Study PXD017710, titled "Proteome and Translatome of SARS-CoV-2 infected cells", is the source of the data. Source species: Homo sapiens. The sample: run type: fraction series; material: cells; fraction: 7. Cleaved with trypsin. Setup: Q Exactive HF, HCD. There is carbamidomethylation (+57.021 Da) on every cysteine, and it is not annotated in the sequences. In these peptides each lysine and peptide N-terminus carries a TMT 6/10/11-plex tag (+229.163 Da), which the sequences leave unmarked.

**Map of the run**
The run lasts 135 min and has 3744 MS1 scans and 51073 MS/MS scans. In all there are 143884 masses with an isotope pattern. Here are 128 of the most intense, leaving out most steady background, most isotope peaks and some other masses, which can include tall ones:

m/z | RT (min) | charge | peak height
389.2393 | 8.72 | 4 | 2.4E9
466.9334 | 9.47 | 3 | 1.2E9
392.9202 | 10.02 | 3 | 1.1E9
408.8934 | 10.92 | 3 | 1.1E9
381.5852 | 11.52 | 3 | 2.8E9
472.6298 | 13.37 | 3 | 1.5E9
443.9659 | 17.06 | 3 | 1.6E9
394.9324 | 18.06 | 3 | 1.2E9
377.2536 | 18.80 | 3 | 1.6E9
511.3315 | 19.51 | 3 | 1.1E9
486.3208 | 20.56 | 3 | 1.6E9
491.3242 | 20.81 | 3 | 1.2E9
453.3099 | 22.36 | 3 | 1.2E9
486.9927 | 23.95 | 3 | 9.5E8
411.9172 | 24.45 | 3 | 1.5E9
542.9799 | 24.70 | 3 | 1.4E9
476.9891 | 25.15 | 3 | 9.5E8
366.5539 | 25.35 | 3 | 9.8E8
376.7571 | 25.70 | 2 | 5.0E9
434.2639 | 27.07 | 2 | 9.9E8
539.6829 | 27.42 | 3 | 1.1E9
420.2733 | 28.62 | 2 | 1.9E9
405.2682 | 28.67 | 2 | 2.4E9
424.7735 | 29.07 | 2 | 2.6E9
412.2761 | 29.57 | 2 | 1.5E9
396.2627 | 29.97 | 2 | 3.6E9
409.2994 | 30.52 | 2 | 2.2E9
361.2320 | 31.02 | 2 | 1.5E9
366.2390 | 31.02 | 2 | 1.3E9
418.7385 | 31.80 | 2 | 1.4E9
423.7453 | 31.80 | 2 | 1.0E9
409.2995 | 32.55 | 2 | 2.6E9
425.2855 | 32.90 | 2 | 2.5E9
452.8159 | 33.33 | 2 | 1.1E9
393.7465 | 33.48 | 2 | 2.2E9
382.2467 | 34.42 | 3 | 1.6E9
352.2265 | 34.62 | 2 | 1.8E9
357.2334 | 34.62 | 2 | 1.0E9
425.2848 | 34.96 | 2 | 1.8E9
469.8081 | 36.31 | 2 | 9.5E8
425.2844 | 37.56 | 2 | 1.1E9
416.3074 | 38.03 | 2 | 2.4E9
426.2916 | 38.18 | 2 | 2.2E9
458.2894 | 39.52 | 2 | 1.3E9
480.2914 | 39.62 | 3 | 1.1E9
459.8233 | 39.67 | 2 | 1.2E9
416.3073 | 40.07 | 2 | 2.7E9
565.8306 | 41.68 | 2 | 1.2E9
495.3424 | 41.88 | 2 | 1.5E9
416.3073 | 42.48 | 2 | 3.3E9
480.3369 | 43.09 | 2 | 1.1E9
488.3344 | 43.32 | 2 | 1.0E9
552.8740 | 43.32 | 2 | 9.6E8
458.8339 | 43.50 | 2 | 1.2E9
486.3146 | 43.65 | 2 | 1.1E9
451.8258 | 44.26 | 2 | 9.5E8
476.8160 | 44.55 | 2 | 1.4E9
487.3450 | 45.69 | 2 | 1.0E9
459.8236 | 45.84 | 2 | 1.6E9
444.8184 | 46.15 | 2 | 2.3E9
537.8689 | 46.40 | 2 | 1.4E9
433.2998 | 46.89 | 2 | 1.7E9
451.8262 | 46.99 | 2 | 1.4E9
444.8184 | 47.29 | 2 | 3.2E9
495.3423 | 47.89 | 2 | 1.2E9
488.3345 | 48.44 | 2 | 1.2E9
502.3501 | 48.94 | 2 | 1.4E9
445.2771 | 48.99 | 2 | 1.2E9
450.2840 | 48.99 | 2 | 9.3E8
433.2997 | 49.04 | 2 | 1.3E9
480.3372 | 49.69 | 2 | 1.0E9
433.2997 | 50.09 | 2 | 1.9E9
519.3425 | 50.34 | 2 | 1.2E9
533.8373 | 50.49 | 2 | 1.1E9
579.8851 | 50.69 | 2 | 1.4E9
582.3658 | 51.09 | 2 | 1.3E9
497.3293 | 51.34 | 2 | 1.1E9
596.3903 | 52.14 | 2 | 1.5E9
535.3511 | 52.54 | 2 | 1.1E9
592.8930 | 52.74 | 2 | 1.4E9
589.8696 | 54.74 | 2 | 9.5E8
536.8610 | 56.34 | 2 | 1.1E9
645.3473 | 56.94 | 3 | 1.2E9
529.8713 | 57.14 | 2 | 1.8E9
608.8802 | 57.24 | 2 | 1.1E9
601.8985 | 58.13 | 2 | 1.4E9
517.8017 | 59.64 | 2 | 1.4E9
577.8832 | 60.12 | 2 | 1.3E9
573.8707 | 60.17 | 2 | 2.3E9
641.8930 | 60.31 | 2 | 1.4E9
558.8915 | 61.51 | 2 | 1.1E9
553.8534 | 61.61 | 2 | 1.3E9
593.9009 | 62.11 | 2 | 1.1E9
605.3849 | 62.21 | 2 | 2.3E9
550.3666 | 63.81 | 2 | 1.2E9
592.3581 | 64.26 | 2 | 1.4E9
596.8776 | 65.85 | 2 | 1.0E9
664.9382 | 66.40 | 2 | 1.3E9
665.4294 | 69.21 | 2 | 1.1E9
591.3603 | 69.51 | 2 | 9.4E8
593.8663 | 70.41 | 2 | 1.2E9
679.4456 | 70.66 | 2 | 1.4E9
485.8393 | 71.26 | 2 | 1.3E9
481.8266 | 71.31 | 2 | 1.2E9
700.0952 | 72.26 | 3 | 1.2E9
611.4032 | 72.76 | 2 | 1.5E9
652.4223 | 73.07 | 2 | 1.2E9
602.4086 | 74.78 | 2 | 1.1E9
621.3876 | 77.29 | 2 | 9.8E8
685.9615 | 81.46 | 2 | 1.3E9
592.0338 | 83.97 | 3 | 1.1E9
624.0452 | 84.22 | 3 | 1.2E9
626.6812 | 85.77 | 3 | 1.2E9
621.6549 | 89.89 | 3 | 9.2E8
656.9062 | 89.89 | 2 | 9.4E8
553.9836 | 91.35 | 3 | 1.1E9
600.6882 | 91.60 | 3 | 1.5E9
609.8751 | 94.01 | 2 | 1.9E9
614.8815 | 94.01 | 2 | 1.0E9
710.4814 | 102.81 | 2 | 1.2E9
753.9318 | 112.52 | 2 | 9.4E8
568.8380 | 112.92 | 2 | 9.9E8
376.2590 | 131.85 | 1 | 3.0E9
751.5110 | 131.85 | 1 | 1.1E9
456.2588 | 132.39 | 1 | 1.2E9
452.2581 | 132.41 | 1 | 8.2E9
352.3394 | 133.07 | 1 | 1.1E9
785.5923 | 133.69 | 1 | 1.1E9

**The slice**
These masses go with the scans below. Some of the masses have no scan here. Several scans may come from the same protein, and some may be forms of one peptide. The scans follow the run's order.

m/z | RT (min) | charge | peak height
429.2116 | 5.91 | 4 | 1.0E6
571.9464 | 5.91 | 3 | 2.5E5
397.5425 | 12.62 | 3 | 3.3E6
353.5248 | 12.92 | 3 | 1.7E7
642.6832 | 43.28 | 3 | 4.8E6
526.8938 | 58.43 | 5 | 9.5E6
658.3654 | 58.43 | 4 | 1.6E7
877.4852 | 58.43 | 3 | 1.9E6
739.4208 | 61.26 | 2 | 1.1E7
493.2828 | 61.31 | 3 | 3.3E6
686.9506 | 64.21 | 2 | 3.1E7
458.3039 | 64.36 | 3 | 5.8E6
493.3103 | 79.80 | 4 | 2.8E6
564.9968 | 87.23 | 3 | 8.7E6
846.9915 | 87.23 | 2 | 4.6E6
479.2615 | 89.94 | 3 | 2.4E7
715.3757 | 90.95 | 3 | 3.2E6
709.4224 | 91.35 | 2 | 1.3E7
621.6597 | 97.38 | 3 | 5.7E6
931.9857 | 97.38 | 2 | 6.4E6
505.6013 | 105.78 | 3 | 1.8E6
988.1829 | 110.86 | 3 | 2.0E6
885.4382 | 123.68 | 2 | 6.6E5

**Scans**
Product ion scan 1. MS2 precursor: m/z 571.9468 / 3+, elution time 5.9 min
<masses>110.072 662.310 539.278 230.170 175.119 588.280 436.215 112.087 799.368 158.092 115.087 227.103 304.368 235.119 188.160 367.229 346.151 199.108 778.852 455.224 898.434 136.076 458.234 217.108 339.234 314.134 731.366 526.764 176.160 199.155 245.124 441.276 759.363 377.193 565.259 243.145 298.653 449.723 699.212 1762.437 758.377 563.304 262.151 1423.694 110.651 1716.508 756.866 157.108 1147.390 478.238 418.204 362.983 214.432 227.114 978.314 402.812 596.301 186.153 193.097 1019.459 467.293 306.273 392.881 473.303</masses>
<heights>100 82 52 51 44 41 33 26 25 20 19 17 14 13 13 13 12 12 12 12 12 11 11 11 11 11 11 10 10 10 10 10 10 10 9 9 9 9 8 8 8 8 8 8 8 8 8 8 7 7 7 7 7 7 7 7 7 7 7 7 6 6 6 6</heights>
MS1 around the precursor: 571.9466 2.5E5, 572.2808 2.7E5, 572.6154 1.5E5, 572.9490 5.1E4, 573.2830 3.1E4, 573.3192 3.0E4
Match: HGDGYRHPESSSR 0.99
Source protein: ATP-dependent RNA helicase DDX42 (DDX42, Q86XP3)
Identified fragments:
110.072	imm H
112.087	imm R-NH3
136.076	imm Y
157.108	y1-H2O
158.092	y1-NH3
175.119	y1
199.108	internal PE-CO
227.103	internal PE
230.170	intact tag
235.119	internal HP
245.124	y2-NH3
262.151	y2
298.653	b4^2
314.134	internal PES
339.234	a1
367.229	b1
377.193	internal GYR
418.204	y4-H2O
436.215	y4
449.723	b6-NH3^2
458.234	b6^2
478.238	y8^2
526.764	b7^2
539.278	b3
565.259	y5
588.280	y10^2
596.301	b4
662.310	y6
731.366	a5
759.363	b5
799.368	y7
898.434	b6-NH3

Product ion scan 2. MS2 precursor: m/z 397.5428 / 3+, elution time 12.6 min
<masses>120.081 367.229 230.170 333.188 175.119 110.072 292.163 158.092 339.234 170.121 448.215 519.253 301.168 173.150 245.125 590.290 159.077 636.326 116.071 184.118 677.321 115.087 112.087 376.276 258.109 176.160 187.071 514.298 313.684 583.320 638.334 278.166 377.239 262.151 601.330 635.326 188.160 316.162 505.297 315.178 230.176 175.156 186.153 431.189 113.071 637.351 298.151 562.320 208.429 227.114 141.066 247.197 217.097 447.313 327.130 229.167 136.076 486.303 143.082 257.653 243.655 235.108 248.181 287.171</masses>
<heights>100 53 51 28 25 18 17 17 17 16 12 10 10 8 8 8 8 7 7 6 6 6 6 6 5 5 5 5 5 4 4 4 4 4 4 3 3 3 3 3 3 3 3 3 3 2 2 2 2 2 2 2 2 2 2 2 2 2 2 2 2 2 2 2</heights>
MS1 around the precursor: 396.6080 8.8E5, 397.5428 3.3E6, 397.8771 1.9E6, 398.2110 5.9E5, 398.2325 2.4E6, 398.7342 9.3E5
Match: HFSAADASR 0.99
Source protein: Ubiquitin-like protein 4A (UBL4A, P11441)
Identified fragments:
110.072	imm H
112.087	imm R-NH3
115.087	internal AA-CO
120.081	imm F
141.066	internal SA-H2O
143.082	internal AA
158.092	y1-NH3
159.077	internal SA
175.119	y1
184.118	b1^2
187.071	internal AD
217.097	internal FS-H2O
230.170	intact tag
235.108	internal FS
245.125	y2-NH3
257.653	b2^2
258.109	internal AAD
262.151	y2
292.163	b3-H2O^2
301.168	b3^2
315.178	y3-H2O
316.162	y3-NH3
333.188	y3
339.234	a1
367.229	b1
431.189	y4-NH3
448.215	y4
486.303	a2
514.298	b2
519.253	y5
583.320	b3-H2O
590.290	y6
601.330	b3
677.321	y7

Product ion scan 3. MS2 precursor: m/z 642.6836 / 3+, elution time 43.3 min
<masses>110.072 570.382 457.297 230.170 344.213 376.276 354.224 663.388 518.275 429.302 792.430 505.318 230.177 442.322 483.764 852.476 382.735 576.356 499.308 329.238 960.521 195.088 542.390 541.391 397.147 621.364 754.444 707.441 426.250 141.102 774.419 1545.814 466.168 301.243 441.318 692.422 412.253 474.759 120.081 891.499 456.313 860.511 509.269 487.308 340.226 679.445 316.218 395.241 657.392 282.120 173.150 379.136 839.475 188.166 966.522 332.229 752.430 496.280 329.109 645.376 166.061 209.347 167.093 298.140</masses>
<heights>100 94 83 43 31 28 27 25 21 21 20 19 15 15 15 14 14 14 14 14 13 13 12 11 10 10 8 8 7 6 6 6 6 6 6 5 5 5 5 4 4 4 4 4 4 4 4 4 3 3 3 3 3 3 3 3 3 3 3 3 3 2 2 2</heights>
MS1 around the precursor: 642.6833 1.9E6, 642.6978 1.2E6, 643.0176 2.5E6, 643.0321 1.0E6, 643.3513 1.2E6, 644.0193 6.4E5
Match: NIIHGSDS[Dehydrated]VESAEK 0.90
Source protein: Nucleoside diphosphate kinase A (NME1, P15531)
Identified fragments:
110.072	imm H
167.093	internal HG-CO
195.088	internal HG
230.170	intact tag
282.120	internal HGS
298.140	internal S[Dehydrated]VE
316.218	a1
329.109	internal GSDS[Dehydrated]
344.213	b1
354.224	b4^2
376.276	y1
382.735	b5^2
397.147	internal HGSD
426.250	b6^2
429.302	a2
457.297	b2
474.759	b7-H2O^2
483.764	b7^2
487.308	y2-H2O
505.318	y2
509.269	b8-H2O^2
518.275	b8^2
542.390	a3
570.382	b3
576.356	y3
645.376	y4-H2O
663.388	y4
679.445	a4
707.441	b4
774.419	y5-H2O
792.430	y5
891.499	y6
960.521	y7
966.522	b7

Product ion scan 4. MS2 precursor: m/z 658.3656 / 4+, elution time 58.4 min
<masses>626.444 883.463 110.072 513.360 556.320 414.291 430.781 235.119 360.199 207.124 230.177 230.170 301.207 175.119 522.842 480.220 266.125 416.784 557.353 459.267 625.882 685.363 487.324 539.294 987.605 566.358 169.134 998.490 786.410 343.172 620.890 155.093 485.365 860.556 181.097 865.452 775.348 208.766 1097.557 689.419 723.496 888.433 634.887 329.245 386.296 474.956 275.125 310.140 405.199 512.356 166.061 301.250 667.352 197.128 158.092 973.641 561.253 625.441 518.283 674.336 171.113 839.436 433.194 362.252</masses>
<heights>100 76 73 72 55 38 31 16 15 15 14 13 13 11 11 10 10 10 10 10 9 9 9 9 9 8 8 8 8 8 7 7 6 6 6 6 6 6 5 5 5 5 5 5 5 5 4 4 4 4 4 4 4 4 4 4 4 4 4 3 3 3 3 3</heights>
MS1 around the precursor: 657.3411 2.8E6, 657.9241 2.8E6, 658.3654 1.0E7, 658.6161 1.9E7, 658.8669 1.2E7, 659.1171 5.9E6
Match: ALVLPHIASHHQVDPTEPVGGAR 0.99
Source protein: Retrotransposon-derived protein PEG10 (PEG10, Q86TG7)
Identified fragments:
110.072	imm H
158.092	y1-NH3
169.134	internal PV-CO
175.119	y1
197.128	internal PV
207.124	internal PH-CO
230.170	intact tag
235.119	internal PH
266.125	internal HQ
275.125	internal HH
301.207	b1
343.172	y4-NH3
360.199	y4
386.296	a2
414.291	b2
430.781	b6^2
433.194	internal ASHH
459.267	y5
480.220	internal HQVD
485.365	a3
487.324	b7^2
513.360	b3
522.842	b8^2
539.294	y6-NH3
556.320	y6
557.353	b9-H2O^2
566.358	b9^2
625.882	b10-H2O^2
626.444	b4
634.887	b10^2
667.352	y7-H2O
685.363	y7
723.496	b5
786.410	y8
860.556	b6
865.452	y9-H2O
883.463	y9
973.641	b7
998.490	y10
1097.557	y11

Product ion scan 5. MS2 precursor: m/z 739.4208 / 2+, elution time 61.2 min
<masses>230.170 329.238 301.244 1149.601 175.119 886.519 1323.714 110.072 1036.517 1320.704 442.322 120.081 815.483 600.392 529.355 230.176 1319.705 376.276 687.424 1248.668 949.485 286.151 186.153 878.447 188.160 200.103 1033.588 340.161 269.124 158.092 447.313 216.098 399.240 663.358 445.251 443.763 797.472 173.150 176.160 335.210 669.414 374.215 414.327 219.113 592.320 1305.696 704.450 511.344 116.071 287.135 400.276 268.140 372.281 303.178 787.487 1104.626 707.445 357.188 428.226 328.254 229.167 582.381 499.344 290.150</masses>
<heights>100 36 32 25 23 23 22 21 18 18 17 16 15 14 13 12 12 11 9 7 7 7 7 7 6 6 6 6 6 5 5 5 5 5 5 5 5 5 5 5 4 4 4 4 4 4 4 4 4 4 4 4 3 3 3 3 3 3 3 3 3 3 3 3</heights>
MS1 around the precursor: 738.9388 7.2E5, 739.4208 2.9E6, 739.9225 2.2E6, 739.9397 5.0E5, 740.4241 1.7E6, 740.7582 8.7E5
Match: VLSASQAFAAQR 0.99
Source protein: 1-acyl-sn-glycerol-3-phosphate acyltransferase epsilon (AGPAT5, Q9NUQ2)
Identified fragments:
120.081	imm F
158.092	y1-NH3
175.119	y1
200.103	internal QA
216.098	internal SQ
219.113	internal AF
230.170	intact tag
269.124	internal ASQ-H2O
286.151	y2-NH3
287.135	internal ASQ
290.150	internal AFA
301.244	a1
303.178	y2
329.238	b1
357.188	y3-NH3
374.215	y3
414.327	a2
428.226	y4-NH3
442.322	b2
445.251	y4
511.344	b3-H2O
529.355	b3
582.381	b4-H2O
592.320	y5
600.392	b4
663.358	y6
669.414	b5-H2O
687.424	b5
787.487	a6
797.472	b6-H2O
815.483	b6
878.447	y8
886.519	b7
949.485	y9
1033.588	b8
1036.517	y10
1104.626	b9
1149.601	y11

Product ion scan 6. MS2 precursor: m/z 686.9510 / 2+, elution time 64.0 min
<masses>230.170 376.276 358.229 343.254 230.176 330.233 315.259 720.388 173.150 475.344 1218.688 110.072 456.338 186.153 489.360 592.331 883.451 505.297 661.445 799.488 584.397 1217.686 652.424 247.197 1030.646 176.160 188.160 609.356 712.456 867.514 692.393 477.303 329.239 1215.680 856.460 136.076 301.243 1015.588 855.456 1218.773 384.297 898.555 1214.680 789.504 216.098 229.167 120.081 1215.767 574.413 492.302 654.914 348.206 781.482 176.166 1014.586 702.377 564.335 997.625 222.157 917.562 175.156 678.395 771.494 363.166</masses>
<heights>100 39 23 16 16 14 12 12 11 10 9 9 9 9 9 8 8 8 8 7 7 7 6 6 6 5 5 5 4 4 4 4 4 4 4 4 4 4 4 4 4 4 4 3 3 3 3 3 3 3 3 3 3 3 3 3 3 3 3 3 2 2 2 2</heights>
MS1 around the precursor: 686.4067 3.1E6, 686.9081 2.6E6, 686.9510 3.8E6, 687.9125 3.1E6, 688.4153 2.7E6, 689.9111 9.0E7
Match: ILQQSVVK 0.99
Source protein: Phosducin-like protein 3 (PDCL3, Q9H2J4)
Identified fragments:
230.170	intact tag
315.259	a1
343.254	b1
376.276	y1
456.338	b2
475.344	y2
574.413	y3
584.397	b3
661.445	y4
712.456	b4
771.494	y5-H2O
781.482	b5-H2O
789.504	y5
799.488	b5
898.555	b6
917.562	y6
997.625	b7
1030.646	y7

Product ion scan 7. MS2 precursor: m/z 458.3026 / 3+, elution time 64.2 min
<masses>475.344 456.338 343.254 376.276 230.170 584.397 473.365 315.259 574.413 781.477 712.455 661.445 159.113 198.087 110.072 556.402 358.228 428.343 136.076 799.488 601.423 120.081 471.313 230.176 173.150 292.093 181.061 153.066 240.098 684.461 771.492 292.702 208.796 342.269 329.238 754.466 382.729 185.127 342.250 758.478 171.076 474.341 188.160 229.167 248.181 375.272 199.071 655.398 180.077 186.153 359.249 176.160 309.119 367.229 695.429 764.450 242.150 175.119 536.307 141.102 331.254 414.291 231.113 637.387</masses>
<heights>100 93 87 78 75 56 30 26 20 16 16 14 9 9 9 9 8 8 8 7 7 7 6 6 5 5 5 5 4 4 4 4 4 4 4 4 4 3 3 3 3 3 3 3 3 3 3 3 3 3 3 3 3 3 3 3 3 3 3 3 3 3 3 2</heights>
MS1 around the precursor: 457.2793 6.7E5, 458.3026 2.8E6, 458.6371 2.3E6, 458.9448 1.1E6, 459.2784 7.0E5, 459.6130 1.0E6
The same neutral mass as scan 6, at another charge and at about the same time. Shared peaks include that scan's b2, b3, b4, b5, y1, y2, y3 and y4.
Match: ILQQSVVK 0.99
Source protein: Phosducin-like protein 3 (PDCL3, Q9H2J4)
Identified fragments:
230.170	intact tag
242.150	internal LQ
315.259	a1
343.254	b1
359.249	y1-NH3
376.276	y1
428.343	a2
456.338	b2
475.344	y2
556.402	a3
574.413	y3
584.397	b3
661.445	y4
684.461	a4
695.429	b4-NH3
712.455	b4
771.492	y5-H2O
781.477	b5-H2O
799.488	b5

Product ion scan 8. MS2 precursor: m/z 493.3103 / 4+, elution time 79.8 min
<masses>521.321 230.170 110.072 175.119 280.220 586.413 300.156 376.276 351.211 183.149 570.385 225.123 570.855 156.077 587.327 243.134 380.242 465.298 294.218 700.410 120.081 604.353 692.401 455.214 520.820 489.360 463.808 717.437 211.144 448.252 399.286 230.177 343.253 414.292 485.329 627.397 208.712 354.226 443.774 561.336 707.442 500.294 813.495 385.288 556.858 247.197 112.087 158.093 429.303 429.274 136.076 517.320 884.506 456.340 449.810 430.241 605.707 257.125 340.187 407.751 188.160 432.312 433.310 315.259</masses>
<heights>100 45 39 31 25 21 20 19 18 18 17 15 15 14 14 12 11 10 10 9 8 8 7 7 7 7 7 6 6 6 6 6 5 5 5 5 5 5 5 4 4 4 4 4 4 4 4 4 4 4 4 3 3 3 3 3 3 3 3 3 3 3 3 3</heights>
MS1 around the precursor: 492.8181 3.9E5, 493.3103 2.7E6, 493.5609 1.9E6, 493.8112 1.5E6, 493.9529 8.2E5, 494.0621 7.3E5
Match: KPIEDVLLSSVRR 0.99
Source protein: Phosducin-like protein 3 (PDCL3, Q9H2J4)
Identified fragments:
112.087	imm R-NH3
158.093	y1-NH3
175.119	y1
230.170	intact tag
294.218	b1^2
340.187	internal PIE
399.286	b3^2
430.241	internal SSVR
455.214	internal PIED
463.808	b4^2
465.298	y8^2
500.294	y4-NH3
517.320	y4
521.321	b5^2
570.855	b6^2
604.353	y5
627.397	b7^2
692.401	y12^2
700.410	y6-NH3
717.437	y6
813.495	y7-NH3

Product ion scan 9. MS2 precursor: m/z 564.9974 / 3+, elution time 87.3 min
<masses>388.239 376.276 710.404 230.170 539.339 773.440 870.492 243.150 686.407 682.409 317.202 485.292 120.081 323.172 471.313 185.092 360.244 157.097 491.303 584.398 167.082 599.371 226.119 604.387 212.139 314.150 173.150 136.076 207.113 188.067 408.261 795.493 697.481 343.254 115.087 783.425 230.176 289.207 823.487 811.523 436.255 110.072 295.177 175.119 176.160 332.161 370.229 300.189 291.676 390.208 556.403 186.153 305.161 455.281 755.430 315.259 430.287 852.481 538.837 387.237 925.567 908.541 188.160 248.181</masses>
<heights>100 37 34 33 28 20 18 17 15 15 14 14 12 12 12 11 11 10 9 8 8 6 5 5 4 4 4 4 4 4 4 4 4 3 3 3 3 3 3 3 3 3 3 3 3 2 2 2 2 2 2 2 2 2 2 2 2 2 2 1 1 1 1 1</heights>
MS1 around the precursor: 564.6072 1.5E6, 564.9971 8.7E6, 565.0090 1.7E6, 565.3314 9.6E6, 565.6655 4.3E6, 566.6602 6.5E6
Match: SAPPQLPSFYK 0.99
Source protein: ATP-dependent RNA helicase DDX42 (DDX42, Q86XP3)
Identified fragments:
120.081	imm F
136.076	imm Y
157.097	internal PS-CO
167.082	internal PS-H2O
185.092	internal PS
226.119	internal PQ
230.170	intact tag
289.207	a1
314.150	internal PSF-H2O
317.202	b1
323.172	internal PPQ
332.161	internal PSF
360.244	a2
370.229	b2-H2O
376.276	y1
388.239	b2
436.255	internal PPQL
485.292	b3
539.339	y2
682.409	a5
686.407	y3
710.404	b5
755.430	y4-H2O
773.440	y4
795.493	a6
823.487	b6
852.481	y5-H2O
870.492	y5

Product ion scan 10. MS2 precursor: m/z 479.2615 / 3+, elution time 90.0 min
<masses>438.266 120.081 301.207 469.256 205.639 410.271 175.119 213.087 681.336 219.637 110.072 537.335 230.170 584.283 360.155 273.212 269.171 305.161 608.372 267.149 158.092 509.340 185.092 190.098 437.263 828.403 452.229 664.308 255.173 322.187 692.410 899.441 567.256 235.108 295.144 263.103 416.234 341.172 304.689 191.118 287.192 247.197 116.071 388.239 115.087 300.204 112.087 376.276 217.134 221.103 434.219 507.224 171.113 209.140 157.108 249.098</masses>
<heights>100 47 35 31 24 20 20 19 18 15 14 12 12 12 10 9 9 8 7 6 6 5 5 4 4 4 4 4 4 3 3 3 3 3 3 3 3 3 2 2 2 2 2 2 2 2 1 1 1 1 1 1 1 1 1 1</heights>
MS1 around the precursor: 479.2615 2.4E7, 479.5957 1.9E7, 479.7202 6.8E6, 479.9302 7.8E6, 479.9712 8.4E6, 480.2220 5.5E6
Match: AHVAFPDFFR 0.99
Source protein: Sucrase-isomaltase, intestinal (SI, P14410)
Identified fragments:
110.072	imm H
112.087	imm R-NH3
120.081	imm F
157.108	y1-H2O
158.092	y1-NH3
171.113	internal VA
175.119	y1
185.092	internal PD-CO
213.087	internal PD
219.637	b2^2
230.170	intact tag
235.108	internal DF-CO
263.103	internal DF
267.149	internal FF-CO
269.171	b3^2
273.212	a1
295.144	internal FF
301.207	b1
304.689	b4^2
305.161	y2-NH3
322.187	y2
341.172	y5^2
360.155	internal FPD
410.271	a2
438.266	b2
452.229	y3-NH3
469.256	y3
507.224	internal FPDF
509.340	a3
537.335	b3
567.256	y4-NH3
584.283	y4
608.372	b4
664.308	y5-NH3
681.336	y5
828.403	y6
899.441	y7

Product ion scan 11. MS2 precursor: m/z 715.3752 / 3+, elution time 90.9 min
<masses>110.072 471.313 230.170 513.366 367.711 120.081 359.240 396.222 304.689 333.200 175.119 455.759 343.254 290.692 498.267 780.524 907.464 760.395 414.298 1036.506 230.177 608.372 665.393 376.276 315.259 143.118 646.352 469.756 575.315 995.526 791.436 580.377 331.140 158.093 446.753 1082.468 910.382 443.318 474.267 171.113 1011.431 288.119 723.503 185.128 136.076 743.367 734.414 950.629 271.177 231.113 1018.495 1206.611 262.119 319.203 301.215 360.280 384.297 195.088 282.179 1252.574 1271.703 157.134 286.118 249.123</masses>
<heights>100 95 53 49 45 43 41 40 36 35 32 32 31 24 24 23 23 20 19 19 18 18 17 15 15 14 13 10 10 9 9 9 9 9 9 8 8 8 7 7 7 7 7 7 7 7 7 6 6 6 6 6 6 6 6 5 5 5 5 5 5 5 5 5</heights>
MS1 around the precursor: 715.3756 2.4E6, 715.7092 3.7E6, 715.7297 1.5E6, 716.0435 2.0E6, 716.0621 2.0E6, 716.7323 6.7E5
Match: IQHGS[Dehydrated]GFGIEFNATDALR 0.90
Source protein: TIP41-like protein (TIPRL, O75663)
Identified fragments:
110.072	imm H
120.081	imm F
143.118	internal GI-CO
157.134	internal AL-CO
158.093	y1-NH3
171.113	internal GI
175.119	y1
185.128	internal AL
195.088	internal HG
230.170	intact tag
262.119	internal FN
271.177	y2-NH3
288.119	internal ATD
304.689	b3^2
315.259	a1
331.140	internal GS[Dehydrated]GF
333.200	b4^2
343.254	b1
359.240	y3
367.711	b5^2
396.222	b6^2
443.318	a2
469.756	b7^2
471.313	b2
474.267	y4
498.267	b8^2
575.315	y5
580.377	a3
608.372	b3
646.352	y6
665.393	b4
734.414	b5
743.367	y7-NH3
760.395	y7
791.436	b6
907.464	y8
995.526	b8
1018.495	y9-H2O
1036.506	y9
1206.611	y11

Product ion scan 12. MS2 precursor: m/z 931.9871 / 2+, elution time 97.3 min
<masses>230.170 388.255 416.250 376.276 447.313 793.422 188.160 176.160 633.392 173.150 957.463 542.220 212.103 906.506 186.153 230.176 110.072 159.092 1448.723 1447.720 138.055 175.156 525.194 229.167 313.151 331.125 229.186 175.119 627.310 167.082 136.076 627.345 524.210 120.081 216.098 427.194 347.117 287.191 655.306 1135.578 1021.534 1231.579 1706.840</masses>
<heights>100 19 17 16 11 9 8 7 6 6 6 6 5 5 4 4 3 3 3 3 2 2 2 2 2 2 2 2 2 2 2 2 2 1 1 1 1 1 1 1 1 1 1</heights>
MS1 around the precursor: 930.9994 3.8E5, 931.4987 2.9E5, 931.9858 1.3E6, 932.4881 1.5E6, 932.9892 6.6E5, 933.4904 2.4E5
Match: WPNTNDICWAK 0.99
Source protein: Sucrase-isomaltase, intestinal (SI, P14410)
Identified fragments:
159.092	imm W
230.170	intact tag
313.151	internal PNT
331.125	internal TND
376.276	y1
388.255	a1
416.250	b1
427.194	internal PNTN
447.313	y2
542.220	internal PNTND
627.345	b3
633.392	y3
655.306	internal PNTNDI
793.422	y4
906.506	y5
957.463	b6
1021.534	y6
1135.578	y7
1447.720	y10
1448.723	y10+i

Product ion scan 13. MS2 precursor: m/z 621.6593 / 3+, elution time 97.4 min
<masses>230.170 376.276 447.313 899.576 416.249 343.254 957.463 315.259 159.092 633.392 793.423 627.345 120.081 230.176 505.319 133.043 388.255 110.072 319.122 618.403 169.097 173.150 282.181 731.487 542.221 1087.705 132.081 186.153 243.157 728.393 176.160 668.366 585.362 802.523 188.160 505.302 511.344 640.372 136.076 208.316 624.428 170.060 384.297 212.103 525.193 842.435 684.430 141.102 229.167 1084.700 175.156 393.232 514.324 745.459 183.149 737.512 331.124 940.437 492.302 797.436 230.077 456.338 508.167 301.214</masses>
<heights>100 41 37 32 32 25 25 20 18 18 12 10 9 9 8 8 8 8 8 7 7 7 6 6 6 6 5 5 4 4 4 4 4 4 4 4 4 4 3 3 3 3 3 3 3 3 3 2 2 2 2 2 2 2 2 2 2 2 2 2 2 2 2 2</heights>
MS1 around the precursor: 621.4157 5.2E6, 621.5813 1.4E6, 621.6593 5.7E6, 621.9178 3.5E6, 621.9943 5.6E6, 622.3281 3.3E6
The same neutral mass as scan 12, at another charge and at about the same time. The peaks in common include scan 12's b1, b3, b6, y1, y2, y3 and y4.
Match: WPNTNDICWAK 0.99
Source protein: Sucrase-isomaltase, intestinal (SI, P14410)
Identified fragments:
133.043	imm C(cam)
159.092	imm W
230.170	intact tag
331.124	internal TND
376.276	y1
388.255	a1
416.249	b1
447.313	y2
542.221	internal PNTND
627.345	b3
633.392	y3
728.393	b4
793.423	y4
842.435	b5
940.437	b6-NH3
957.463	b6

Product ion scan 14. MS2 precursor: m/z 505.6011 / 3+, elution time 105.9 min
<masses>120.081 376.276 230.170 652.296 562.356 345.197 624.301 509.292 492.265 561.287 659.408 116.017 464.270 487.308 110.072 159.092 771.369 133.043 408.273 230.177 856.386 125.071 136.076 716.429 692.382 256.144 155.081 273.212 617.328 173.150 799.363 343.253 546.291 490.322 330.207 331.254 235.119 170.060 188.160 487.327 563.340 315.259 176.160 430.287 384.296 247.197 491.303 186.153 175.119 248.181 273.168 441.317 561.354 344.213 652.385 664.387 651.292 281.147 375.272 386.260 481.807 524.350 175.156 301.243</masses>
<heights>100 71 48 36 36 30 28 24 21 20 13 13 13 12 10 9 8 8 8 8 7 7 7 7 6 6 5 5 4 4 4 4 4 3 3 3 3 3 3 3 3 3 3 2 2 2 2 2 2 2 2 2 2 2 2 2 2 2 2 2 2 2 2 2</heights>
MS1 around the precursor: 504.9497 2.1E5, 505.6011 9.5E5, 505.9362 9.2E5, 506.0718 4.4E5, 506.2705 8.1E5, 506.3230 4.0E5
Match: DFCFGPWK 0.99
Source protein: TIP41-like protein (TIPRL, O75663)
Identified fragments:
120.081	imm F
133.043	imm C(cam)
155.081	internal GP
159.092	imm W
230.170	intact tag
273.168	y2-NH3^2
330.207	y3^2
345.197	b1
376.276	y1
464.270	a2
492.265	b2
562.356	y2
624.301	a3
652.296	b3
659.408	y3
716.429	y4
771.369	a4
799.363	b4
856.386	b5

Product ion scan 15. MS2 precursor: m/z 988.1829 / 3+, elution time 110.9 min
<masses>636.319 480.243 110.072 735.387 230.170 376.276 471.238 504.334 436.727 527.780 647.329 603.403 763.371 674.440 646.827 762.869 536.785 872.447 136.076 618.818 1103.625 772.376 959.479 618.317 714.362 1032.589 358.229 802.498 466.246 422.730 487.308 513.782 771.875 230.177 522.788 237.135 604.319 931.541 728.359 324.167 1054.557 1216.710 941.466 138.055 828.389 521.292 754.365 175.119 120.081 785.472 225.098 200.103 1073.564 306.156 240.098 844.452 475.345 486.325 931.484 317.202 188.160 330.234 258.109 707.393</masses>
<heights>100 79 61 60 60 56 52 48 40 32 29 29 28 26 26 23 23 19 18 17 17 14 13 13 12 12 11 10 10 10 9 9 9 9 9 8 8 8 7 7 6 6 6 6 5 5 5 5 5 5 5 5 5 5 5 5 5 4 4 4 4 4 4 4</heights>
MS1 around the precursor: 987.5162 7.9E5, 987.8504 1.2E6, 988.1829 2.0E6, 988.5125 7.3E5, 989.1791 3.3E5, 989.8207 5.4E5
Match: QYDVHSLYGYSMAIATEQAVQK with an M+2 precursor 0.99
Source protein: Sucrase-isomaltase, intestinal (SI, P14410)
Identified fragments:
110.072	imm H
136.076	imm Y
200.103	internal QA
225.098	internal HS
230.170	intact tag
237.135	internal VH
240.098	internal EQ-H2O
258.109	internal EQ
306.156	internal VHS-H2O
324.167	internal VHS
330.234	a1
358.229	b1
376.276	y1
436.727	b5^2
471.238	b6-H2O^2
480.243	b6^2
486.325	y2-H2O
487.308	y2-NH3
504.334	y2
521.292	b2
527.780	b7-H2O^2
536.785	b7^2
603.403	y3
618.317	b8^2
618.818	b8^2+i
636.319	b3
646.827	b9^2
647.329	b9^2+i
674.440	y4
707.393	a4
728.359	b10^2
735.387	b4
762.869	b11-H2O^2
763.371	b11-H2O^2+i
771.875	b11^2
772.376	b11^2+i
785.472	y5-NH3
802.498	y5
828.389	b12-H2O^2
844.452	a5
872.447	b5
931.484	a6
931.541	y6
941.466	b6-H2O
959.479	b6
1032.589	y7
1054.557	b7-H2O
1103.625	y8
1216.710	y9

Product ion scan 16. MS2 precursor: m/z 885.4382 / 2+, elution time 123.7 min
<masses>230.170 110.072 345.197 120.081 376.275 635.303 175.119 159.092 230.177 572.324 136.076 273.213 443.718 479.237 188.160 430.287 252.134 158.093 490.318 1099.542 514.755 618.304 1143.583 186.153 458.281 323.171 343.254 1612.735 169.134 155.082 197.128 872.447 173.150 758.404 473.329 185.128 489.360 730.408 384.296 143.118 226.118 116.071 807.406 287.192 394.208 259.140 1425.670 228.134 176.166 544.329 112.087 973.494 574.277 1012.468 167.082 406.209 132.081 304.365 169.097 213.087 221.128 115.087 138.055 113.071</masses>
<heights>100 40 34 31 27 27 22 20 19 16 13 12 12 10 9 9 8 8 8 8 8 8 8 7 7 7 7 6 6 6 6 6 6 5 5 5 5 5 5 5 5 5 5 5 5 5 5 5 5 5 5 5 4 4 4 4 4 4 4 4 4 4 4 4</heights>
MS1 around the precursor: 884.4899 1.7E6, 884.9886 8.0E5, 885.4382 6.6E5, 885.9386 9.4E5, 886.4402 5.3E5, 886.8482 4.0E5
Match: DLNWNTWGMFTR 0.99
Source protein: Sucrase-isomaltase, intestinal (SI, P14410)
Identified fragments:
112.087	imm R-NH3
120.081	imm F
158.093	y1-NH3
159.092	imm W
175.119	y1
230.170	intact tag
259.140	y2-NH3
345.197	b1
406.209	y3-NH3
430.287	a2
458.281	b2
544.329	a3
572.324	b3
730.408	a4
758.404	b4
872.447	b5
973.494	b6
1012.468	y8
1425.670	y11

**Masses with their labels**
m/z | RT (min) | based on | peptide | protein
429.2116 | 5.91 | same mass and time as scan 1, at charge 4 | HGDGYRHPESSSR | DDX42
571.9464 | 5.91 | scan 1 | HGDGYRHPESSSR | DDX42
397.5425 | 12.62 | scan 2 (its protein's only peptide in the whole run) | HFSAADASR | UBL4A (rests on one peptide)
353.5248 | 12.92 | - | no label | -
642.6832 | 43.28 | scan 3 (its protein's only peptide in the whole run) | NIIHGSDS[Dehydrated]VESAEK | NME1 (rests on one peptide)
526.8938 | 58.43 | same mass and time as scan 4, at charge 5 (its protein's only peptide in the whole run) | ALVLPHIASHHQVDPTEPVGGAR | PEG10 (rests on one peptide)
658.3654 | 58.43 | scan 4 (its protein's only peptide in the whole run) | ALVLPHIASHHQVDPTEPVGGAR | PEG10 (rests on one peptide)
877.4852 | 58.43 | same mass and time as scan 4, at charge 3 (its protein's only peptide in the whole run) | ALVLPHIASHHQVDPTEPVGGAR | PEG10 (rests on one peptide)
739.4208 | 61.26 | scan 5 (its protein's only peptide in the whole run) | VLSASQAFAAQR | AGPAT5 (rests on one peptide)
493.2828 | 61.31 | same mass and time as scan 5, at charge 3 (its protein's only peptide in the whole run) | VLSASQAFAAQR | AGPAT5 (rests on one peptide)
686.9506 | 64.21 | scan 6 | ILQQSVVK | PDCL3
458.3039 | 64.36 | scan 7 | ILQQSVVK | PDCL3
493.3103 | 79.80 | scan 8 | KPIEDVLLSSVRR | PDCL3
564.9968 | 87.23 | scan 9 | SAPPQLPSFYK | DDX42
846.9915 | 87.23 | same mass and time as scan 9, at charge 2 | SAPPQLPSFYK | DDX42
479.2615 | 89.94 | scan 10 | AHVAFPDFFR | SI
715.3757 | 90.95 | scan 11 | IQHGS[Dehydrated]GFGIEFNATDALR | TIPRL
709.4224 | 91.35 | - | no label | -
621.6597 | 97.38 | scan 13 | WPNTNDICWAK | SI
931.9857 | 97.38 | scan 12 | WPNTNDICWAK | SI
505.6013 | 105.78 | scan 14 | DFCFGPWK | TIPRL
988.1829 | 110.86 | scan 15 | QYDVHSLYGYSMAIATEQAVQK with an M+2 precursor | SI
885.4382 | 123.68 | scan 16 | DLNWNTWGMFTR | SI

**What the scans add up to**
- Scans 1 and 9: 2 peptides of ATP-dependent RNA helicase DDX42 (DDX42, Q86XP3). These scans cover residues 51-61 and 840-852 of its 938 residues.
- Scans 6, 7 and 8: 2 peptides of Phosducin-like protein 3 (PDCL3, Q9H2J4). These scans cover residues 39-46 and 214-226 of its 239 residues.
- Scans 10, 12, 13, 15 and 16: 4 peptides of Sucrase-isomaltase, intestinal (SI, P14410). These scans cover residues 555-576, 1125-1136, 1323-1333 and 1358-1367 of its 1827 residues.
- Scans 11 and 14: 2 peptides of TIP41-like protein (TIPRL, O75663). These scans cover residues 12-19 and 57-74 of its 272 residues.